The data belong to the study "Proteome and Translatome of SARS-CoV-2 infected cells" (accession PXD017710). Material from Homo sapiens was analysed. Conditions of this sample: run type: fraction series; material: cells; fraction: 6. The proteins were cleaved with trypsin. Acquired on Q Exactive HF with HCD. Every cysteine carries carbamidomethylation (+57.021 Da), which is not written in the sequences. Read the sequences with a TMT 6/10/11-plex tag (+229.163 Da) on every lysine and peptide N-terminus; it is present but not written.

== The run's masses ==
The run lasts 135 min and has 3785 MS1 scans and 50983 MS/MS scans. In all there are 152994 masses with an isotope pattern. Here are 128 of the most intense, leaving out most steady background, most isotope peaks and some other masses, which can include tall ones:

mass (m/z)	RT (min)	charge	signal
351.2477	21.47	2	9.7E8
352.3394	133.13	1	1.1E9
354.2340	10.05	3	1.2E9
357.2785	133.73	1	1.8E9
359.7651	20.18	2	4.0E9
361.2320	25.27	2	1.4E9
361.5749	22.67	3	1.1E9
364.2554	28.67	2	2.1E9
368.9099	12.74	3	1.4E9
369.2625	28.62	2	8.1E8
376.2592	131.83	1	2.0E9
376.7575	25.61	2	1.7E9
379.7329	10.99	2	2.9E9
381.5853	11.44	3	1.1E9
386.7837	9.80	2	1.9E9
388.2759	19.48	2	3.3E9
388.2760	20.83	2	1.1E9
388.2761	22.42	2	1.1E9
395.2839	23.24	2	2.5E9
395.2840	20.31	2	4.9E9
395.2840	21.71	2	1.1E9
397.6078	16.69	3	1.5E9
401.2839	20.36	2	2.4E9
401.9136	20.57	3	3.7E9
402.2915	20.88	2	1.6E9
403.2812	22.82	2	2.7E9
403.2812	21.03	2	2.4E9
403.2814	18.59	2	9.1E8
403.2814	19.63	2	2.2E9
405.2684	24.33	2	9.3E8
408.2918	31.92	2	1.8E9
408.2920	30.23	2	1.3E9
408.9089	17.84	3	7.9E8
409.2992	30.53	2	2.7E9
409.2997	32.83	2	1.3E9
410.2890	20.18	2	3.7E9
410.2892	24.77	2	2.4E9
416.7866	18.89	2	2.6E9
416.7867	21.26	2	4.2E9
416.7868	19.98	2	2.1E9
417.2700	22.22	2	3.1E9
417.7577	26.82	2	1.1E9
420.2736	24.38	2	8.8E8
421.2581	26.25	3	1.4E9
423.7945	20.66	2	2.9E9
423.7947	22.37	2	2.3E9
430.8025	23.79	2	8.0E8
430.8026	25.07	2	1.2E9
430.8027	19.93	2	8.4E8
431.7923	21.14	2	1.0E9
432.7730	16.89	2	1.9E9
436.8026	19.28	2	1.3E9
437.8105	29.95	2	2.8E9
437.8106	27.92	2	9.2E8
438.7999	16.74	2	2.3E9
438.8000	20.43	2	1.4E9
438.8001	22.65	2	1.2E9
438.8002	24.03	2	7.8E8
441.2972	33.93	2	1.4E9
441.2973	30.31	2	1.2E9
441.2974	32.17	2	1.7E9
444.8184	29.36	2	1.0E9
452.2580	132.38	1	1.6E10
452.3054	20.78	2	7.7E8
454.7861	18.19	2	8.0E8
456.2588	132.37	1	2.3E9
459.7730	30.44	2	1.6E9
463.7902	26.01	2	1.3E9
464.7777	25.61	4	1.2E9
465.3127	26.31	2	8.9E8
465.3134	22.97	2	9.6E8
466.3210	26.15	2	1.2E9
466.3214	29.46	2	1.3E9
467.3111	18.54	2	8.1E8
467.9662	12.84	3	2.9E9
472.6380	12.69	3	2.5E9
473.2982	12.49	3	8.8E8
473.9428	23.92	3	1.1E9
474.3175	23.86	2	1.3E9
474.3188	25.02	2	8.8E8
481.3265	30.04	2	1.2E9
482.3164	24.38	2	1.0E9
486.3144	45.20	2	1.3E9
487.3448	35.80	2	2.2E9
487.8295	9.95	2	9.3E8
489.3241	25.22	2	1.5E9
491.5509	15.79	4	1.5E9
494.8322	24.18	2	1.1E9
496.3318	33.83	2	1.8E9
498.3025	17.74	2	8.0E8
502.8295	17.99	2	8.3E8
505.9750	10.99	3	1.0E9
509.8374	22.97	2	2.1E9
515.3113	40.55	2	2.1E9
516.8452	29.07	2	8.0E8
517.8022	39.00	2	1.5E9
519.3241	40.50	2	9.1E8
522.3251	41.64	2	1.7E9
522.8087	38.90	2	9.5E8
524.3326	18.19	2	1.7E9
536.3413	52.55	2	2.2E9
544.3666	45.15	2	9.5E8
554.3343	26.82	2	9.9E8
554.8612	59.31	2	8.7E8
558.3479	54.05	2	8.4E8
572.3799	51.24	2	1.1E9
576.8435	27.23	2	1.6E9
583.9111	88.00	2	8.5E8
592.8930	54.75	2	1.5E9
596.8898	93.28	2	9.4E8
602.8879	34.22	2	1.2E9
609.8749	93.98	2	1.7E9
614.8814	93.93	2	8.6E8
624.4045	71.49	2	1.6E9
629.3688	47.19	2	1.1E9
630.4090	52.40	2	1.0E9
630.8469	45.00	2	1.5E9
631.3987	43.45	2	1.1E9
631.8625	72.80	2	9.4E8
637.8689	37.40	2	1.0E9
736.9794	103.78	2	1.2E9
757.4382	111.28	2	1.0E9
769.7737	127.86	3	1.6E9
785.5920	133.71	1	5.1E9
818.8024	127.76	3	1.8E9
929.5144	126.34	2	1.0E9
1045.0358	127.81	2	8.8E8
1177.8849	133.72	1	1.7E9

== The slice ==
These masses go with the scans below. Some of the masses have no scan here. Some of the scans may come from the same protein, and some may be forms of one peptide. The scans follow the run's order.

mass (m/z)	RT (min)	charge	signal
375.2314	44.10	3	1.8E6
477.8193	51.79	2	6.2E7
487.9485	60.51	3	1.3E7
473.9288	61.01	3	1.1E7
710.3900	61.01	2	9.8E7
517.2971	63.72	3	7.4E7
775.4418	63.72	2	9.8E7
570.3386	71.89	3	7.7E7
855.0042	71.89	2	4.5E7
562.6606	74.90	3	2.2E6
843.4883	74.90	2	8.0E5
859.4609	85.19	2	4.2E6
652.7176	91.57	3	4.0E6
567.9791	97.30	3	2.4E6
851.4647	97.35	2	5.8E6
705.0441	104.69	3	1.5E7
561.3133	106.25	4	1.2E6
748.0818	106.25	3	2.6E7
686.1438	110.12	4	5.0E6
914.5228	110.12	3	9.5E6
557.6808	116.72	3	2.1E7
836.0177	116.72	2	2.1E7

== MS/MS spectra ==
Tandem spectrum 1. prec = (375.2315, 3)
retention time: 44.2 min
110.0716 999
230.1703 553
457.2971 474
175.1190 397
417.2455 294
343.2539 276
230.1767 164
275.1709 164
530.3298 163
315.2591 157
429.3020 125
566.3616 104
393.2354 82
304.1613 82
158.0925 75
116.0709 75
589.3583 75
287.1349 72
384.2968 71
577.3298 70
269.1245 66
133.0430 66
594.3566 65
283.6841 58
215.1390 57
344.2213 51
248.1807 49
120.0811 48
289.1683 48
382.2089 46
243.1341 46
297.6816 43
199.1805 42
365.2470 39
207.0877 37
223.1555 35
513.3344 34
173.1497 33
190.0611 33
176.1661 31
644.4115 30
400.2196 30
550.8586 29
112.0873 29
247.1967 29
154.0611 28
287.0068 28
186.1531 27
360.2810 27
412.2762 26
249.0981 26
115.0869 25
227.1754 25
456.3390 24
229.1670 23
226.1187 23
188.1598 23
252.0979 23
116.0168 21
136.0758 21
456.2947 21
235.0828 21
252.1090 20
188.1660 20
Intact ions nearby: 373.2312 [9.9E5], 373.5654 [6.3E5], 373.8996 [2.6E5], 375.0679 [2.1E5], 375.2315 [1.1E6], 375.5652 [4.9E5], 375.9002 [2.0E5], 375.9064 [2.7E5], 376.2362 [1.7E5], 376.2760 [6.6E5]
ID: LNHLLER (near certain, 98%)
Explained peaks:
* 110.0716 = Imm-H
* 112.0873 = Imm-R-NH3
* 158.0925 = y_1-NH3
* 175.1190 = y_1
* 199.1805 = int LL-CO
* 215.1390 = int LE-CO
* 227.1754 = int LL
* 230.1703 = tag ion
* 243.1341 = int LE
* 252.1090 = int NH
* 287.1349 = y_2-NH3
* 289.1683 = b_3-NH3^2
* 297.6816 = b_3^2
* 304.1613 = y_2
* 315.2591 = a_1
* 343.2539 = b_1
* 400.2196 = y_3-NH3
* 417.2455 = y_3
* 429.3020 = a_2
* 457.2971 = b_2
* 530.3298 = y_4
* 566.3616 = a_3
* 577.3298 = b_3-NH3
* 594.3566 = b_3

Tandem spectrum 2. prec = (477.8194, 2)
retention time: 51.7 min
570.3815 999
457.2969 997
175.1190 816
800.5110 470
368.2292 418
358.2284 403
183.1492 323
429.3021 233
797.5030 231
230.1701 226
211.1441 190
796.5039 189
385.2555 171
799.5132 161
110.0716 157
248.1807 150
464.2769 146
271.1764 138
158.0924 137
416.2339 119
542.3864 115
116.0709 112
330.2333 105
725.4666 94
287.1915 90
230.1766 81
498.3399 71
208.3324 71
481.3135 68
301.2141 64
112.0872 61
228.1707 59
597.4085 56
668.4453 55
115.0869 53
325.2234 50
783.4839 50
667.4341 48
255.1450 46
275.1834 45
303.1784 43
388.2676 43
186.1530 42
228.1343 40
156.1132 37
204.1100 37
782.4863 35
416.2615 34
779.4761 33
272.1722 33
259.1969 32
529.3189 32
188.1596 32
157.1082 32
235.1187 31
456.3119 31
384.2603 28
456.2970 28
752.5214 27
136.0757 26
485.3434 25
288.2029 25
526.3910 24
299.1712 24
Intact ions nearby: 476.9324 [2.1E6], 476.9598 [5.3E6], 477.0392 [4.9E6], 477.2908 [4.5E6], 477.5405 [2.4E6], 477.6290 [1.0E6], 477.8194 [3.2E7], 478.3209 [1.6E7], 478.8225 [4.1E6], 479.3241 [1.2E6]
ID: GAVLPIR (near certain, 99%)
Explained peaks:
* 112.0872 = Imm-R-NH3
* 157.1082 = y_1-H2O
* 158.0924 = y_1-NH3
* 175.1190 = y_1
* 183.1492 = int LP-CO
* 211.1441 = int LP
* 230.1701 = tag ion
* 259.1969 = a_1
* 271.1764 = y_2-NH3
* 287.1915 = b_1
* 288.2029 = y_2
* 330.2333 = a_2
* 358.2284 = b_2
* 368.2292 = y_3-NH3
* 385.2555 = y_3
* 429.3021 = a_3
* 457.2969 = b_3
* 481.3135 = y_4-NH3
* 498.3399 = y_4
* 542.3864 = a_4
* 570.3815 = b_4
* 597.4085 = y_5
* 667.4341 = b_5
* 668.4453 = y_6

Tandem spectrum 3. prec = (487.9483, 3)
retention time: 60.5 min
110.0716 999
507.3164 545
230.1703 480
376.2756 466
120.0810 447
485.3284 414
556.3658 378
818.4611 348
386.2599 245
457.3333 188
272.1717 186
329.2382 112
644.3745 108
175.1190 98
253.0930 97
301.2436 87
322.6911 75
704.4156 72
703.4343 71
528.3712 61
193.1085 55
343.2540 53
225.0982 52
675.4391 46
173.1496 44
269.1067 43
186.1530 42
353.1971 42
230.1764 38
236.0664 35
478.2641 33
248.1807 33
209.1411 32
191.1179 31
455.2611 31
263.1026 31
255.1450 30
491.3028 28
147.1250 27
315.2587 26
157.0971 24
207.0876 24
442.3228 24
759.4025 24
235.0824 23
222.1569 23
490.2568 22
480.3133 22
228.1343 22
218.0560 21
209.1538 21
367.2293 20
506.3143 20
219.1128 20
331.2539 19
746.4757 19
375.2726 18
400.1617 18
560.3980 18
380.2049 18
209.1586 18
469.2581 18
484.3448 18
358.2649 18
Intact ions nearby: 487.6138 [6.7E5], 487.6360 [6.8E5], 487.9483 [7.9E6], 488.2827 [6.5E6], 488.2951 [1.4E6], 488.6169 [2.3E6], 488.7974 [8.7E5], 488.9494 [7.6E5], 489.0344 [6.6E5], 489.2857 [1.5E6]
ID: VGVAFDHMK (near certain, 99%)
Explained peaks:
* 110.0716 = Imm-H
* 120.0810 = Imm-F
* 157.0971 = int GV
* 191.1179 = int AF-CO
* 219.1128 = int AF
* 225.0982 = int DH-CO
* 228.1343 = int GVA
* 230.1703 = tag ion
* 253.0930 = int DH
* 263.1026 = int FD
* 269.1067 = int HM
* 301.2436 = a_1
* 322.6911 = y_3^2
* 329.2382 = b_1
* 358.2649 = a_2
* 376.2756 = y_1
* 380.2049 = y_4^2
* 386.2599 = b_2
* 400.1617 = int FDH
* 457.3333 = a_3
* 469.2581 = b_7-H2O^2
* 478.2641 = b_7^2
* 485.3284 = b_3
* 507.3164 = y_2
* 528.3712 = a_4
* 556.3658 = b_4
* 644.3745 = y_3
* 675.4391 = a_5
* 703.4343 = b_5
* 759.4025 = y_4
* 818.4611 = b_6

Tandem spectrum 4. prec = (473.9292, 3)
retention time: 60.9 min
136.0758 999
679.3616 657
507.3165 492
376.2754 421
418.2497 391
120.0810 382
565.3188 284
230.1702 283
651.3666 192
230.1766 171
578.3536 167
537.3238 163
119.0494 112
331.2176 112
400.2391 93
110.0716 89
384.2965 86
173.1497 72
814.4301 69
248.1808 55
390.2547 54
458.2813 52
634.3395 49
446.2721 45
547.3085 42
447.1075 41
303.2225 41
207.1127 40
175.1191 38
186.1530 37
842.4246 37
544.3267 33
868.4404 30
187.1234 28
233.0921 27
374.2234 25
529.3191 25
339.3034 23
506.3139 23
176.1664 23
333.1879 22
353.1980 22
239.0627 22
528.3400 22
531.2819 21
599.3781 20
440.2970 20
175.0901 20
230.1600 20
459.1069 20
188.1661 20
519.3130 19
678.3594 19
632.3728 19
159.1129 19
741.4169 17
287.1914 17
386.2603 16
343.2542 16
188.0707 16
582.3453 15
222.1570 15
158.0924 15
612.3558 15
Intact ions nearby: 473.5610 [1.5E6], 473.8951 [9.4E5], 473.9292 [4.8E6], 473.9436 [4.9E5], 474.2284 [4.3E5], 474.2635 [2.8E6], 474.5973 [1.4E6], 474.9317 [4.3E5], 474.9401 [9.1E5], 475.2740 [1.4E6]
ID: TSFNYAMK (near certain, 99%)
Explained peaks:
* 120.0810 = Imm-F
* 136.0758 = Imm-Y
* 230.1702 = tag ion
* 303.2225 = a_1
* 331.2176 = b_1
* 376.2754 = y_1
* 390.2547 = a_2
* 400.2391 = b_2-H2O
* 418.2497 = b_2
* 507.3165 = y_2
* 537.3238 = a_3
* 547.3085 = b_3-H2O
* 565.3188 = b_3
* 578.3536 = y_3
* 651.3666 = a_4
* 679.3616 = b_4
* 741.4169 = y_4
* 814.4301 = a_5
* 842.4246 = b_5

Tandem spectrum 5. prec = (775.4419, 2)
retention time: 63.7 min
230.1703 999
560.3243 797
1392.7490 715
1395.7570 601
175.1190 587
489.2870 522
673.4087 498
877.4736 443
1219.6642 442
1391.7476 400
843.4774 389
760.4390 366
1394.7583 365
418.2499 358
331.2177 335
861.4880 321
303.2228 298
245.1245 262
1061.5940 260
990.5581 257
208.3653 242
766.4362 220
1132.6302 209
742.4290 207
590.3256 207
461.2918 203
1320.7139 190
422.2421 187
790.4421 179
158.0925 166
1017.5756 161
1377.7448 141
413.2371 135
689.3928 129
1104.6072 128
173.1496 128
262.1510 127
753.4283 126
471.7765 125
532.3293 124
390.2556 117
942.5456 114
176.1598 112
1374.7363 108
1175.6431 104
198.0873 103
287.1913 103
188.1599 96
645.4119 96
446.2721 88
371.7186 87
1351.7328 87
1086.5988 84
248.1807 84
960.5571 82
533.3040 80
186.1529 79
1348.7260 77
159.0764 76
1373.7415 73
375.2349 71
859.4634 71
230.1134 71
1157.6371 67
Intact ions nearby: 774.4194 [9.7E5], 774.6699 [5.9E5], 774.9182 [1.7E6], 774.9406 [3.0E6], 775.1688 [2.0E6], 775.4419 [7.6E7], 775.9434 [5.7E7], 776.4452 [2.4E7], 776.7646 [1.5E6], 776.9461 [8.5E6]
ID: TSAALSTVGSAISR (near certain, 99%)
Explained peaks:
* 158.0925 = y_1-NH3
* 159.0764 = int SA
* 175.1190 = y_1
* 230.1134 = int SAA
* 230.1703 = tag ion
* 245.1245 = y_2-NH3
* 262.1510 = y_2
* 303.2228 = a_1
* 331.2177 = b_1
* 375.2349 = y_3
* 390.2556 = a_2
* 418.2499 = b_2
* 446.2721 = y_4
* 461.2918 = a_3
* 489.2870 = b_3
* 532.3293 = a_4
* 533.3040 = y_5
* 560.3243 = b_4
* 590.3256 = y_6
* 645.4119 = a_5
* 673.4087 = b_5
* 689.3928 = y_7
* 742.4290 = b_6-H2O
* 760.4390 = b_6
* 766.4362 = parent-H2O^2
* 790.4421 = y_8
* 843.4774 = b_7-H2O
* 859.4634 = y_9-H2O
* 861.4880 = b_7
* 877.4736 = y_9
* 942.5456 = b_8-H2O
* 960.5571 = b_8
* 990.5581 = y_10
* 1017.5756 = b_9
* 1061.5940 = y_11
* 1086.5988 = b_10-H2O
* 1104.6072 = b_10
* 1132.6302 = y_12
* 1157.6371 = b_11-H2O
* 1175.6431 = b_11
* 1219.6642 = y_13

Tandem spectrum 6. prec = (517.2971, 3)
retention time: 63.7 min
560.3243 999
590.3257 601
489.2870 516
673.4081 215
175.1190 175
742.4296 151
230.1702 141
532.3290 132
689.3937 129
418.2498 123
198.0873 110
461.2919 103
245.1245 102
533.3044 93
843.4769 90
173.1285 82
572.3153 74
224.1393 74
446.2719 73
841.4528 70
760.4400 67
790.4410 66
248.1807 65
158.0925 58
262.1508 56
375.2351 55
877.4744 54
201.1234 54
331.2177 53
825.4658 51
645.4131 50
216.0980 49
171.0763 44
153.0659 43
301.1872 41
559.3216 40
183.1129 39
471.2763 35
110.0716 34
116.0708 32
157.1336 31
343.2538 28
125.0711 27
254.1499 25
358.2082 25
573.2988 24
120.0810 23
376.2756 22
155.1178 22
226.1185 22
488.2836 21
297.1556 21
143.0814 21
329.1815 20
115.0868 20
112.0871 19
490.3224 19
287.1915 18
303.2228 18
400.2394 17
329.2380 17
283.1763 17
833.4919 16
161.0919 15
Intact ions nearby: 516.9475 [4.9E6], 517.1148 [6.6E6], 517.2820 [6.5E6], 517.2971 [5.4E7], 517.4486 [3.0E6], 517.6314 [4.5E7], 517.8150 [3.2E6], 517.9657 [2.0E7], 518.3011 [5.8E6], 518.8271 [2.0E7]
The same neutral mass as scan 5, in a different charge state and at about the same time. Recurring here: that scan's y_2, y_3, y_4, y_5, y_6, y_7, y_8 and y_9.
ID: TSAALSTVGSAISR (near certain, 99%)
Explained peaks:
* 112.0871 = Imm-R-NH3
* 115.0868 = int AA-CO
* 143.0814 = int AA
* 158.0925 = y_1-NH3
* 173.1285 = int LS-CO
* 175.1190 = y_1
* 183.1129 = int LS-H2O
* 198.0873 = int GSA-H2O
* 201.1234 = int LS
* 216.0980 = int GSA
* 230.1702 = tag ion
* 245.1245 = y_2-NH3
* 262.1508 = y_2
* 303.2228 = a_1
* 329.1815 = int GSAI
* 331.2177 = b_1
* 358.2082 = y_3-NH3
* 375.2351 = y_3
* 400.2394 = b_2-H2O
* 418.2498 = b_2
* 446.2719 = y_4
* 461.2919 = a_3
* 471.2763 = b_3-H2O
* 489.2870 = b_3
* 532.3290 = a_4
* 533.3044 = y_5
* 560.3243 = b_4
* 572.3153 = y_6-H2O
* 573.2988 = y_6-NH3
* 590.3257 = y_6
* 645.4131 = a_5
* 673.4081 = b_5
* 689.3937 = y_7
* 742.4296 = b_6-H2O
* 760.4400 = b_6
* 790.4410 = y_8
* 843.4769 = b_7-H2O
* 877.4744 = y_9

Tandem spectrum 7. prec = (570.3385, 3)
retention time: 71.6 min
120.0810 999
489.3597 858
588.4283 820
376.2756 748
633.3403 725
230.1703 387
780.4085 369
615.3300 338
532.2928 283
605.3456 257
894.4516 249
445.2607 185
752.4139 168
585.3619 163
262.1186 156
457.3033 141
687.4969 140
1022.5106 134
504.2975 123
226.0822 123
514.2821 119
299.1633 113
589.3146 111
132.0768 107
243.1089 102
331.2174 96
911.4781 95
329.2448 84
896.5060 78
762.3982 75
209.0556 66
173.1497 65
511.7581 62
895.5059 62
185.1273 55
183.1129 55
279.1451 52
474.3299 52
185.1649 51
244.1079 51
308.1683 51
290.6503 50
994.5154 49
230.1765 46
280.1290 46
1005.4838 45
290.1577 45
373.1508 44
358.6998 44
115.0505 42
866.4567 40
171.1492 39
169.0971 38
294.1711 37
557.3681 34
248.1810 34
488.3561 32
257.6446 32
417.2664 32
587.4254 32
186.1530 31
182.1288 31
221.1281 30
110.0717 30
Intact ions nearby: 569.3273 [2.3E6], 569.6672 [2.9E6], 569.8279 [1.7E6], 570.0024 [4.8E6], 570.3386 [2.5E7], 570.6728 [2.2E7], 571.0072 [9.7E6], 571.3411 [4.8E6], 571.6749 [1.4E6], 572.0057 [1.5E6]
ID: TNSTFNQVVLK (near certain, 99%)
Explained peaks:
* 120.0810 = Imm-F
* 230.1703 = tag ion
* 243.1089 = int NQ
* 262.1186 = int FN
* 331.2174 = b_1
* 376.2756 = y_1
* 417.2664 = a_2
* 445.2607 = b_2
* 489.3597 = y_2
* 504.2975 = a_3
* 514.2821 = b_3-H2O
* 532.2928 = b_3
* 588.4283 = y_3
* 605.3456 = a_4
* 615.3300 = b_4-H2O
* 633.3403 = b_4
* 687.4969 = y_4
* 752.4139 = a_5
* 762.3982 = b_5-H2O
* 780.4085 = b_5
* 866.4567 = a_6
* 894.4516 = b_6
* 994.5154 = a_7
* 1005.4838 = b_7-NH3
* 1022.5106 = b_7

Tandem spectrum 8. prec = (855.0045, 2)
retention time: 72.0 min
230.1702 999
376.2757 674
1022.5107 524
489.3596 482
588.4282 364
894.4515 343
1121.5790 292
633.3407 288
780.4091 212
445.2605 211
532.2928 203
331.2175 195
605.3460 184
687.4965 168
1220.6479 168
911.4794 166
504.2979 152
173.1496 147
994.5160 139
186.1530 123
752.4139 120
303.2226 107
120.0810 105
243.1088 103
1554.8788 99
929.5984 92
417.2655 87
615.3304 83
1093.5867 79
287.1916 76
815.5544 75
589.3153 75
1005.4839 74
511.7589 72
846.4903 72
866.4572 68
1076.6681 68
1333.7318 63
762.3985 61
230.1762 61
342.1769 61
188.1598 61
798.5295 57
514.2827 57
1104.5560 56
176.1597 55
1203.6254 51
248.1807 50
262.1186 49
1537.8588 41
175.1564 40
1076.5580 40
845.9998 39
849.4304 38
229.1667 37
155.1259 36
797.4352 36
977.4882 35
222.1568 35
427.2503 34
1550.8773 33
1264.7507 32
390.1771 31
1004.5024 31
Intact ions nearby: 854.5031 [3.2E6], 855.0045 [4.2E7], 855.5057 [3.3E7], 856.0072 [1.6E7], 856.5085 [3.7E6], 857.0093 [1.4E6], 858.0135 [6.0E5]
Same neutral mass as scan 7, in a different charge state and at about the same time. Recurring here: scan 7's b_4, b_5, b_6, b_7, y_1, y_2, y_3 and y_4.
ID: TNSTFNQVVLK (near certain, 99%)
Explained peaks:
* 120.0810 = Imm-F
* 230.1702 = tag ion
* 243.1088 = int NQ
* 262.1186 = int FN
* 303.2226 = a_1
* 331.2175 = b_1
* 342.1769 = int NQV
* 376.2757 = y_1
* 390.1771 = int FNQ
* 417.2655 = a_2
* 427.2503 = b_2-H2O
* 445.2605 = b_2
* 489.3596 = y_2
* 504.2979 = a_3
* 514.2827 = b_3-H2O
* 532.2928 = b_3
* 588.4282 = y_3
* 605.3460 = a_4
* 615.3304 = b_4-H2O
* 633.3407 = b_4
* 687.4965 = y_4
* 752.4139 = a_5
* 762.3985 = b_5-H2O
* 780.4091 = b_5
* 798.5295 = y_5-NH3
* 815.5544 = y_5
* 845.9998 = parent-H2O^2
* 846.4903 = parent-NH3^2
* 866.4572 = a_6
* 894.4515 = b_6
* 929.5984 = y_6
* 994.5160 = a_7
* 1004.5024 = b_7-H2O
* 1005.4839 = b_7-NH3
* 1022.5107 = b_7
* 1076.6681 = y_7
* 1093.5867 = a_8
* 1104.5560 = b_8-NH3
* 1121.5790 = b_8
* 1203.6254 = b_9-NH3
* 1220.6479 = b_9
* 1264.7507 = y_9
* 1333.7318 = b_10

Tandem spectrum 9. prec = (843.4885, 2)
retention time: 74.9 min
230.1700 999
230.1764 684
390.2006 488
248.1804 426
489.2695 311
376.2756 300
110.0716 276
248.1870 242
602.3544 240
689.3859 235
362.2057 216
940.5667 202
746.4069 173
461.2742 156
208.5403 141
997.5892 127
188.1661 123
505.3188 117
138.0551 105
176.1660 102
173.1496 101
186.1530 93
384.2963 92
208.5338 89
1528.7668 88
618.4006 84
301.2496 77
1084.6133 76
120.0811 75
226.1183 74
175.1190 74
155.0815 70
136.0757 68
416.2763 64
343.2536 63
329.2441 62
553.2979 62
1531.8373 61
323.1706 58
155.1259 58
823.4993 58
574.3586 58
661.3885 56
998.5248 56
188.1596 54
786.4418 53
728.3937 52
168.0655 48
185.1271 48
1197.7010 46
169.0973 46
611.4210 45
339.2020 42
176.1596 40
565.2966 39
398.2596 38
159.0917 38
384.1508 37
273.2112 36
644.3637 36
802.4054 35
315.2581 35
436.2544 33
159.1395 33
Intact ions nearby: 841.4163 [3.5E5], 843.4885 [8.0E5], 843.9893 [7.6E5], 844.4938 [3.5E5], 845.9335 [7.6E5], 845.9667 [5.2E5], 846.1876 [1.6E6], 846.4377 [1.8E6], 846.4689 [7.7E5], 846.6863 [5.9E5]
ID: CVLSGPPQLEK (near certain, 99%)
Explained peaks:
* 230.1700 = tag ion
* 323.1706 = int PPQ
* 339.2020 = int PQL
* 362.2057 = a_1
* 376.2756 = y_1
* 390.2006 = b_1
* 436.2544 = int PPQL
* 461.2742 = a_2
* 489.2695 = b_2
* 505.3188 = y_2
* 565.2966 = int PPQLE
* 574.3586 = a_3
* 602.3544 = b_3
* 618.4006 = y_3
* 661.3885 = a_4
* 689.3859 = b_4
* 728.3937 = b_5-H2O
* 746.4069 = b_5
* 940.5667 = y_6
* 997.5892 = y_7
* 1084.6133 = y_8
* 1197.7010 = y_9

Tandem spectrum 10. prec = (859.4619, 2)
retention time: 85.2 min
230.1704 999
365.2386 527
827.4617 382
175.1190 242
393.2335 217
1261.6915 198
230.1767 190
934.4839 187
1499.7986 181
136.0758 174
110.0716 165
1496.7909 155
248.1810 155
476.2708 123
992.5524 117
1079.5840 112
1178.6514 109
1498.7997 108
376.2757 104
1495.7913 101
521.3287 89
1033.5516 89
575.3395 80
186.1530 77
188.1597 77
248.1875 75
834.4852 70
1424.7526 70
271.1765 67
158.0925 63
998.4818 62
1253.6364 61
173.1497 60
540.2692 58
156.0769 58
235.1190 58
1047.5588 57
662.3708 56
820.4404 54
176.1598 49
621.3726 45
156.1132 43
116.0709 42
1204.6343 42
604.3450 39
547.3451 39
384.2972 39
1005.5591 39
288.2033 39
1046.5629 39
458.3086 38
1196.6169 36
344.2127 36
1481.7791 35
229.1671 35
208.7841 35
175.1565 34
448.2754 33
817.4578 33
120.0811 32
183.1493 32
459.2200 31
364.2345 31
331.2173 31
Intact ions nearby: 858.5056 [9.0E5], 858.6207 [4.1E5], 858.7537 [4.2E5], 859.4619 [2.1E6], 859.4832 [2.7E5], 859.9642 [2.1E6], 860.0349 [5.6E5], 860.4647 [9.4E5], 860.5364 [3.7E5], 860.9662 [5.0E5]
ID: YM[+15.9949]VSGTNVYGILR (near certain, 99%)
Explained peaks:
* 136.0758 = Imm-Y
* 158.0925 = y_1-NH3
* 175.1190 = y_1
* 230.1704 = tag ion
* 271.1765 = y_2-NH3
* 288.2033 = y_2
* 365.2386 = a_1
* 393.2335 = b_1
* 458.3086 = y_4
* 476.2708 = b_2-CH4SO
* 540.2692 = b_2
* 575.3395 = b_3-CH4SO
* 604.3450 = y_5-NH3
* 621.3726 = y_5
* 662.3708 = b_4-CH4SO
* 817.4578 = y_7-NH3
* 820.4404 = b_6-CH4SO
* 827.4617 = parent-CH4SO^2
* 834.4852 = y_7
* 934.4839 = b_7-CH4SO
* 992.5524 = y_9
* 998.4818 = b_7
* 1033.5516 = b_8-CH4SO
* 1079.5840 = y_10
* 1178.6514 = y_11
* 1196.6169 = b_9-CH4SO
* 1253.6364 = b_10-CH4SO
* 1261.6915 = y_12-CH4SO

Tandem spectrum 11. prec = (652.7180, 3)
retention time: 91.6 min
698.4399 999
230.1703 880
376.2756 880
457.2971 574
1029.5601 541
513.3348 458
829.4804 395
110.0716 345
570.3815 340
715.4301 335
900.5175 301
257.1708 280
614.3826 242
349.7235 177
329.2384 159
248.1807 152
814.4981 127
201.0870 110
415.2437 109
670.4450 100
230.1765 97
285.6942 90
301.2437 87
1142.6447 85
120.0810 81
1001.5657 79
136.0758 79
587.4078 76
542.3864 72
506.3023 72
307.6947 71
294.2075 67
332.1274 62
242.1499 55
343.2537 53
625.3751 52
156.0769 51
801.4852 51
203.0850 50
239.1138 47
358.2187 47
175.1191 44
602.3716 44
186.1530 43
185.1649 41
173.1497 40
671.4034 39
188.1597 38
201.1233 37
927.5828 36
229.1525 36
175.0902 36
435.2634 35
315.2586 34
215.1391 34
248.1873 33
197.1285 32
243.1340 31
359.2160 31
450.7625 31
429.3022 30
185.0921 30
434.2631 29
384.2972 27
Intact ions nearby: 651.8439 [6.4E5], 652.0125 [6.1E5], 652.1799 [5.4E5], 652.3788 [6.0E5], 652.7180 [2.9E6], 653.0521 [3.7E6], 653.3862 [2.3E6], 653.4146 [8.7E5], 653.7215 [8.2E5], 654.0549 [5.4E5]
ID: VQLQMAELVTTHK (near certain, 99%)
Explained peaks:
* 110.0716 = Imm-H
* 175.0902 = int MA-CO
* 201.0870 = int AE
* 201.1233 = int VT
* 203.0850 = int MA
* 215.1391 = int EL-CO
* 230.1703 = tag ion
* 239.1138 = int TH
* 242.1499 = int QL
* 243.1340 = int EL
* 257.1708 = y_2^2
* 301.2437 = a_1
* 307.6947 = y_3^2
* 329.2384 = b_1
* 332.1274 = int MAE
* 358.2187 = y_4^2
* 376.2756 = y_1
* 429.3022 = a_2
* 457.2971 = b_2
* 513.3348 = y_2
* 542.3864 = a_3
* 570.3815 = b_3
* 614.3826 = y_3
* 670.4450 = a_4
* 698.4399 = b_4
* 715.4301 = y_4
* 801.4852 = a_5
* 814.4981 = y_5
* 829.4804 = b_5
* 900.5175 = b_6
* 927.5828 = y_6
* 1001.5657 = a_7
* 1029.5601 = b_7
* 1142.6447 = b_8

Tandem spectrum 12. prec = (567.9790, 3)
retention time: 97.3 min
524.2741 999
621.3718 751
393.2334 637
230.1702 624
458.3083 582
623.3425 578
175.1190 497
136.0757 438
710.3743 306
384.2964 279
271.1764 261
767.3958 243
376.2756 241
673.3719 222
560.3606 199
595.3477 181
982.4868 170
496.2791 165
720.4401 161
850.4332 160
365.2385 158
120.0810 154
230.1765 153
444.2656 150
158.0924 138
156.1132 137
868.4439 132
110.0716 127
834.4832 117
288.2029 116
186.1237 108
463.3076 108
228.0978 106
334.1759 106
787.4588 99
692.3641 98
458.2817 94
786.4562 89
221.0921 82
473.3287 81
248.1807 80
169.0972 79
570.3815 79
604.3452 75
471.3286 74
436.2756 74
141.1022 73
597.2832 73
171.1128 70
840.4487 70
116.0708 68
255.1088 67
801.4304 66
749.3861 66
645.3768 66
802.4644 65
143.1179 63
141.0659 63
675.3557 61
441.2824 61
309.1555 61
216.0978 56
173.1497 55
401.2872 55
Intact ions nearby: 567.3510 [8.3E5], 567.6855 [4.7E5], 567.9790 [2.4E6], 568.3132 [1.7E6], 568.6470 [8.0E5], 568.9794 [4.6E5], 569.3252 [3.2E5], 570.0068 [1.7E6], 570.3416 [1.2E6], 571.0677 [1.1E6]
Relative to scan 10, this peptide measures about 15.99 Da lighter. Recurring here: scan 10's b_1, y_1, y_2, y_4, y_5 and y_7. Moved by the same mass: scan 10's b_2 to 524.2741, b_7 to 982.4868.
ID: YMVSGTNVYGILR (near certain, 99%)
Explained peaks:
* 136.0757 = Imm-Y
* 143.1179 = int GI-CO
* 158.0924 = y_1-NH3
* 171.1128 = int GI
* 175.1190 = y_1
* 216.0978 = int TN
* 221.0921 = int YG
* 230.1702 = tag ion
* 271.1764 = y_2-NH3
* 288.2029 = y_2
* 334.1759 = int YGI
* 365.2385 = a_1
* 393.2334 = b_1
* 401.2872 = y_3
* 441.2824 = y_4-NH3
* 458.3083 = y_4
* 496.2791 = a_2
* 524.2741 = b_2
* 595.3477 = a_3
* 604.3452 = y_5-NH3
* 621.3718 = y_5
* 623.3425 = b_3
* 692.3641 = b_4-H2O
* 710.3743 = b_4
* 720.4401 = y_6
* 749.3861 = b_5-H2O
* 767.3958 = b_5
* 834.4832 = y_7
* 840.4487 = a_6
* 850.4332 = b_6-H2O
* 868.4439 = b_6
* 982.4868 = b_7

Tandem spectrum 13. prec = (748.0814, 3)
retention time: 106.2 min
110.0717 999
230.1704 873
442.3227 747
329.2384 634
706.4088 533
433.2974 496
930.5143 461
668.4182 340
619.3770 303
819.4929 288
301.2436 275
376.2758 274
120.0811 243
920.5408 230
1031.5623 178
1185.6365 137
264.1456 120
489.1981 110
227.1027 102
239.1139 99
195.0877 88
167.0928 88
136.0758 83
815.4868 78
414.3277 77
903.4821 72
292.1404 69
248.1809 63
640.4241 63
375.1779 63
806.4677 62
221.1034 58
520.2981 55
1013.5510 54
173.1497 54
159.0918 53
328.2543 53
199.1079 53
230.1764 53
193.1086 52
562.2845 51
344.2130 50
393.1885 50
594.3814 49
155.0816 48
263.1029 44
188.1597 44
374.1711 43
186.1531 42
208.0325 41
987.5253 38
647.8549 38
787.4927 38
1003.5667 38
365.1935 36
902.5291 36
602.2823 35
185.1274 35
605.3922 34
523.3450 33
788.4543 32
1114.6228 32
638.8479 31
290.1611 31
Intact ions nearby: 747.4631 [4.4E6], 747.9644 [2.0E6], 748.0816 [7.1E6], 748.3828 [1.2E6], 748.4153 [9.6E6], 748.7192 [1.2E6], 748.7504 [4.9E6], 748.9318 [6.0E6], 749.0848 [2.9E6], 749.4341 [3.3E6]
ID: VLPEFDTPGHTLSWGK (near certain, 99%)
Explained peaks:
* 110.0717 = Imm-H
* 120.0811 = Imm-F
* 155.0816 = int PG
* 159.0918 = Imm-W
* 167.0928 = int GH-CO
* 195.0877 = int GH
* 199.1079 = int TP
* 221.1034 = int HT-H2O
* 227.1027 = int PE
* 230.1704 = tag ion
* 239.1139 = int HT
* 263.1029 = int FD
* 292.1404 = int PGH
* 301.2436 = a_1
* 329.2384 = b_1
* 374.1711 = int PEF
* 376.2758 = y_1
* 393.1885 = int TPGH
* 414.3277 = a_2
* 433.2974 = y_2
* 442.3227 = b_2
* 489.1981 = int PEFD
* 520.2981 = y_7-H2O^2
* 619.3770 = y_3
* 640.4241 = a_4
* 647.8549 = y_10-H2O^2
* 668.4182 = b_4
* 706.4088 = y_4
* 787.4927 = a_5
* 815.4868 = b_5
* 819.4929 = y_5
* 902.5291 = y_6-H2O
* 920.5408 = y_6
* 930.5143 = b_6
* 1003.5667 = a_7
* 1013.5510 = b_7-H2O
* 1031.5623 = b_7
* 1114.6228 = y_8
* 1185.6365 = b_9
Probable second peptide in the scan: NMSIIDAFK, 2+, precursor 748.93. Ions: y_2 523.3450, b_3 562.2845, y_3 594.3814, b_5 788.4543, b_6 903.4821

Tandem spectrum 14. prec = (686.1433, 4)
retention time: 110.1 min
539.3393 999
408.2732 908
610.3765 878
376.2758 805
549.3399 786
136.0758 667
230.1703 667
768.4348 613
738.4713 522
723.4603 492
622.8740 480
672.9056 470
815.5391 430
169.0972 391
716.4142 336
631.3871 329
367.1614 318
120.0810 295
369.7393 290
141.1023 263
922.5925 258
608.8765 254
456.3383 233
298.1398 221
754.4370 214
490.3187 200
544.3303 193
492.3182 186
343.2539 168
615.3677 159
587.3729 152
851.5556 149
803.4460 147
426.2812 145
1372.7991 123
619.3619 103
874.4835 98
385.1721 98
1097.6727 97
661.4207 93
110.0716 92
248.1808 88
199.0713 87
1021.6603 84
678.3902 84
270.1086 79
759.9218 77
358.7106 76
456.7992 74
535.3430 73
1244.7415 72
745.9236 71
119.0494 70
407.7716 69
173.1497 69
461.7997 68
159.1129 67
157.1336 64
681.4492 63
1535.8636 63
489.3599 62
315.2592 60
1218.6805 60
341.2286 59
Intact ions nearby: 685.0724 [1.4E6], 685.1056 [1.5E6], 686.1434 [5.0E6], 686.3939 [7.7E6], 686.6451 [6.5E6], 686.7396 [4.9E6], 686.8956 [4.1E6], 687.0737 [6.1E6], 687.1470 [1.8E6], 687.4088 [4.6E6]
ID: LKDPANFQYPAESVLAYK (near certain, 99%)
Explained peaks:
* 120.0810 = Imm-F
* 136.0758 = Imm-Y
* 141.1023 = int PA-CO
* 169.0972 = int PA
* 230.1703 = tag ion
* 298.1398 = int PAE
* 315.2592 = a_1
* 343.2539 = b_1
* 376.2758 = y_1
* 385.1721 = int PAES
* 408.2732 = b_3^2
* 456.7992 = b_4^2
* 492.3182 = b_5^2
* 539.3393 = y_2
* 549.3399 = b_6^2
* 610.3765 = y_3
* 622.8740 = b_7^2
* 678.3902 = b_8-NH3^2
* 723.4603 = y_4
* 759.9218 = b_9-NH3^2
* 768.4348 = b_9^2
* 815.5391 = b_3
* 1097.6727 = b_6
* 1244.7415 = b_7
* 1372.7991 = b_8
* 1535.8636 = b_9
Probable second peptide in the scan: LLPQGLAVYASPENK, 3+, precursor 686.74. Ions: b_2 456.3383, y_2 490.3187, y_3 619.3619, b_4 681.4492, y_4 716.4142, b_5 738.4713, y_5 803.4460, b_6 851.5556, y_6 874.4835, b_7 922.5925, b_8 1021.6603

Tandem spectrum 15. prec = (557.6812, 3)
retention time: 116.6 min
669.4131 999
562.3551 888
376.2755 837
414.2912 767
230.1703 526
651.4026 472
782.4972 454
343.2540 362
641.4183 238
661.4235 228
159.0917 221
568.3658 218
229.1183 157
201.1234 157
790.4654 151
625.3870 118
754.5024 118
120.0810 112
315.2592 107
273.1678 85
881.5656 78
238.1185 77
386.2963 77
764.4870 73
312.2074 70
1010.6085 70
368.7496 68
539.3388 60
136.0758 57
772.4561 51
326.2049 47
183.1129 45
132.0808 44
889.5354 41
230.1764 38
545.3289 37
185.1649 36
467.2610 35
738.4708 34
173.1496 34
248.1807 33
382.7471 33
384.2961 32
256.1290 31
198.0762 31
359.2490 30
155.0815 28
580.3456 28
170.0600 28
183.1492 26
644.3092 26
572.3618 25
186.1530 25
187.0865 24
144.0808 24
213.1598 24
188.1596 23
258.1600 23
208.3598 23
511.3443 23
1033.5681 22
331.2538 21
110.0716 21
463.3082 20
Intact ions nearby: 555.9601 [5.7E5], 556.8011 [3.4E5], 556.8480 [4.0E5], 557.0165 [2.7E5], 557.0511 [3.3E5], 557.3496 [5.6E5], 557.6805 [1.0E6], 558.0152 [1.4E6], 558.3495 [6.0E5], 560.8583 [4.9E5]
ID: LAPGTIVEVWK (near certain, 99%)
Explained peaks:
* 155.0815 = int PG
* 159.0917 = Imm-W
* 185.1649 = int IV-CO
* 201.1234 = int VE-CO
* 213.1598 = int IV
* 229.1183 = int VE
* 230.1703 = tag ion
* 238.1185 = int PGT-H2O
* 256.1290 = int PGT
* 273.1678 = y_2-NH3^2
* 315.2592 = a_1
* 343.2540 = b_1
* 359.2490 = y_1-NH3
* 376.2755 = y_1
* 386.2963 = a_2
* 414.2912 = b_2
* 511.3443 = b_3
* 545.3289 = y_2-NH3
* 562.3551 = y_2
* 568.3658 = b_4
* 641.4183 = a_5
* 651.4026 = b_5-H2O
* 661.4235 = y_3
* 669.4131 = b_5
* 754.5024 = a_6
* 764.4870 = b_6-H2O
* 772.4561 = y_4-H2O
* 782.4972 = b_6
* 790.4654 = y_4
* 881.5656 = b_7
* 889.5354 = y_5
* 1010.6085 = b_8

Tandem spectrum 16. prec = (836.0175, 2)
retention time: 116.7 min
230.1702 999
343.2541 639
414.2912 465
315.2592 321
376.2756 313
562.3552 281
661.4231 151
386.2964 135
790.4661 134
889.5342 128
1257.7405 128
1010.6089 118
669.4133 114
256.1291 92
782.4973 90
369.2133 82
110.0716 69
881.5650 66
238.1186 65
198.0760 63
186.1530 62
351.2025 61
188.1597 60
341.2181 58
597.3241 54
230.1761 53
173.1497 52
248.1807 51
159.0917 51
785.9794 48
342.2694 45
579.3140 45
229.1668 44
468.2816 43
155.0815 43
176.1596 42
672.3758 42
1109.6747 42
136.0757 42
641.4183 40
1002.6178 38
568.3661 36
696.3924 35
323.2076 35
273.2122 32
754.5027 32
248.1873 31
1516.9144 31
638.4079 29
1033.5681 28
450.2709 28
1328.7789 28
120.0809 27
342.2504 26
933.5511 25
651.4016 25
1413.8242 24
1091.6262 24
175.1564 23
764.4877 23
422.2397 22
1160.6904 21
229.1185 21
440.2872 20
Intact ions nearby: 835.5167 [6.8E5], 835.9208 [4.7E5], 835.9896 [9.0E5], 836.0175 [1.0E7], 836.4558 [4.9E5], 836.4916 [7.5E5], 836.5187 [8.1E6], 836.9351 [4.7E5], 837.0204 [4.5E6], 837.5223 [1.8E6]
The same neutral mass as scan 15, in a different charge state and at about the same time. Shared peaks include that scan's b_6, b_7, b_8, y_1, y_2, y_3, y_4 and y_5.
ID: LAPGTIVEVWK (near certain, 99%)
Explained peaks:
* 155.0815 = int PG
* 159.0917 = Imm-W
* 229.1185 = int VE
* 230.1702 = tag ion
* 238.1186 = int PGT-H2O
* 256.1291 = int PGT
* 315.2592 = a_1
* 343.2541 = b_1
* 369.2133 = int PGTI
* 376.2756 = y_1
* 386.2964 = a_2
* 414.2912 = b_2
* 468.2816 = int PGTIV
* 562.3552 = y_2
* 568.3661 = b_4
* 597.3241 = int PGTIVE
* 641.4183 = a_5
* 651.4016 = b_5-H2O
* 661.4231 = y_3
* 669.4133 = b_5
* 754.5027 = a_6
* 764.4877 = b_6-H2O
* 782.4973 = b_6
* 790.4661 = y_4
* 881.5650 = b_7
* 889.5342 = y_5
* 1002.6178 = y_6
* 1010.6089 = b_8
* 1109.6747 = b_9
* 1160.6904 = y_8
* 1257.7405 = y_9
* 1328.7789 = y_10

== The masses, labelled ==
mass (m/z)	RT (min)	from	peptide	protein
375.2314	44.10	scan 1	LNHLLER	GPAA1
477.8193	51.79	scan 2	GAVLPIR	MAT2A
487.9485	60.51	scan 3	VGVAFDHMK	ELAC2
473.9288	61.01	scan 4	TSFNYAMK	NQO1
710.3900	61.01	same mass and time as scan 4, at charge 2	TSFNYAMK	NQO1
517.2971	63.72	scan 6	TSAALSTVGSAISR	TPD52L2
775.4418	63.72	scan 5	TSAALSTVGSAISR	TPD52L2
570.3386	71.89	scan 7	TNSTFNQVVLK	RPL18
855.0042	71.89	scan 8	TNSTFNQVVLK	RPL18
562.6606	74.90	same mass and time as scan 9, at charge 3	CVLSGPPQLEK	ELAC2
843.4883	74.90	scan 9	CVLSGPPQLEK	ELAC2
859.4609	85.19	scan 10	YM[+15.9949]VSGTNVYGILR	GPAA1
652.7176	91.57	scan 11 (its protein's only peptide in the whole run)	VQLQMAELVTTHK	RABEP2 (rests on one peptide)
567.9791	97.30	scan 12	YMVSGTNVYGILR	GPAA1
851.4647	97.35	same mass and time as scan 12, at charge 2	YMVSGTNVYGILR	GPAA1
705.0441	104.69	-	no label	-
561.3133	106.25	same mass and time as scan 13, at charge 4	VLPEFDTPGHTLSWGK	HEXB
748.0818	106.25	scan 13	VLPEFDTPGHTLSWGK	HEXB
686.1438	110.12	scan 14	LKDPANFQYPAESVLAYK	NQO1
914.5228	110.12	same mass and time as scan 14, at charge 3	LKDPANFQYPAESVLAYK	NQO1
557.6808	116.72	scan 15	LAPGTIVEVWK	HEXB
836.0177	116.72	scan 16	LAPGTIVEVWK	HEXB

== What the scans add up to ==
- Scans 1, 10 and 12: 2 peptides of GPI-anchor transamidase component GPAA1 (GPAA1, O43292). These scans cover residues 122-134 and 346-352 of its 621 residues.
- Scans 3 and 9: 2 peptides of Zinc phosphodiesterase ELAC protein 2 (ELAC2, Q9BQ52). These scans cover residues 136-146 and 743-751 of its 826 residues.
- Scans 4 and 14: 2 peptides of NAD(P)H dehydrogenase [quinone] 1 (NQO1, P15559). These scans cover residues 16-23 and 60-77 of its 274 residues.
- Scans 13, 15 and 16: 2 peptides of Beta-hexosaminidase subunit beta (HEXB, P07686). These scans cover residues 285-300 and 415-425 of its 556 residues.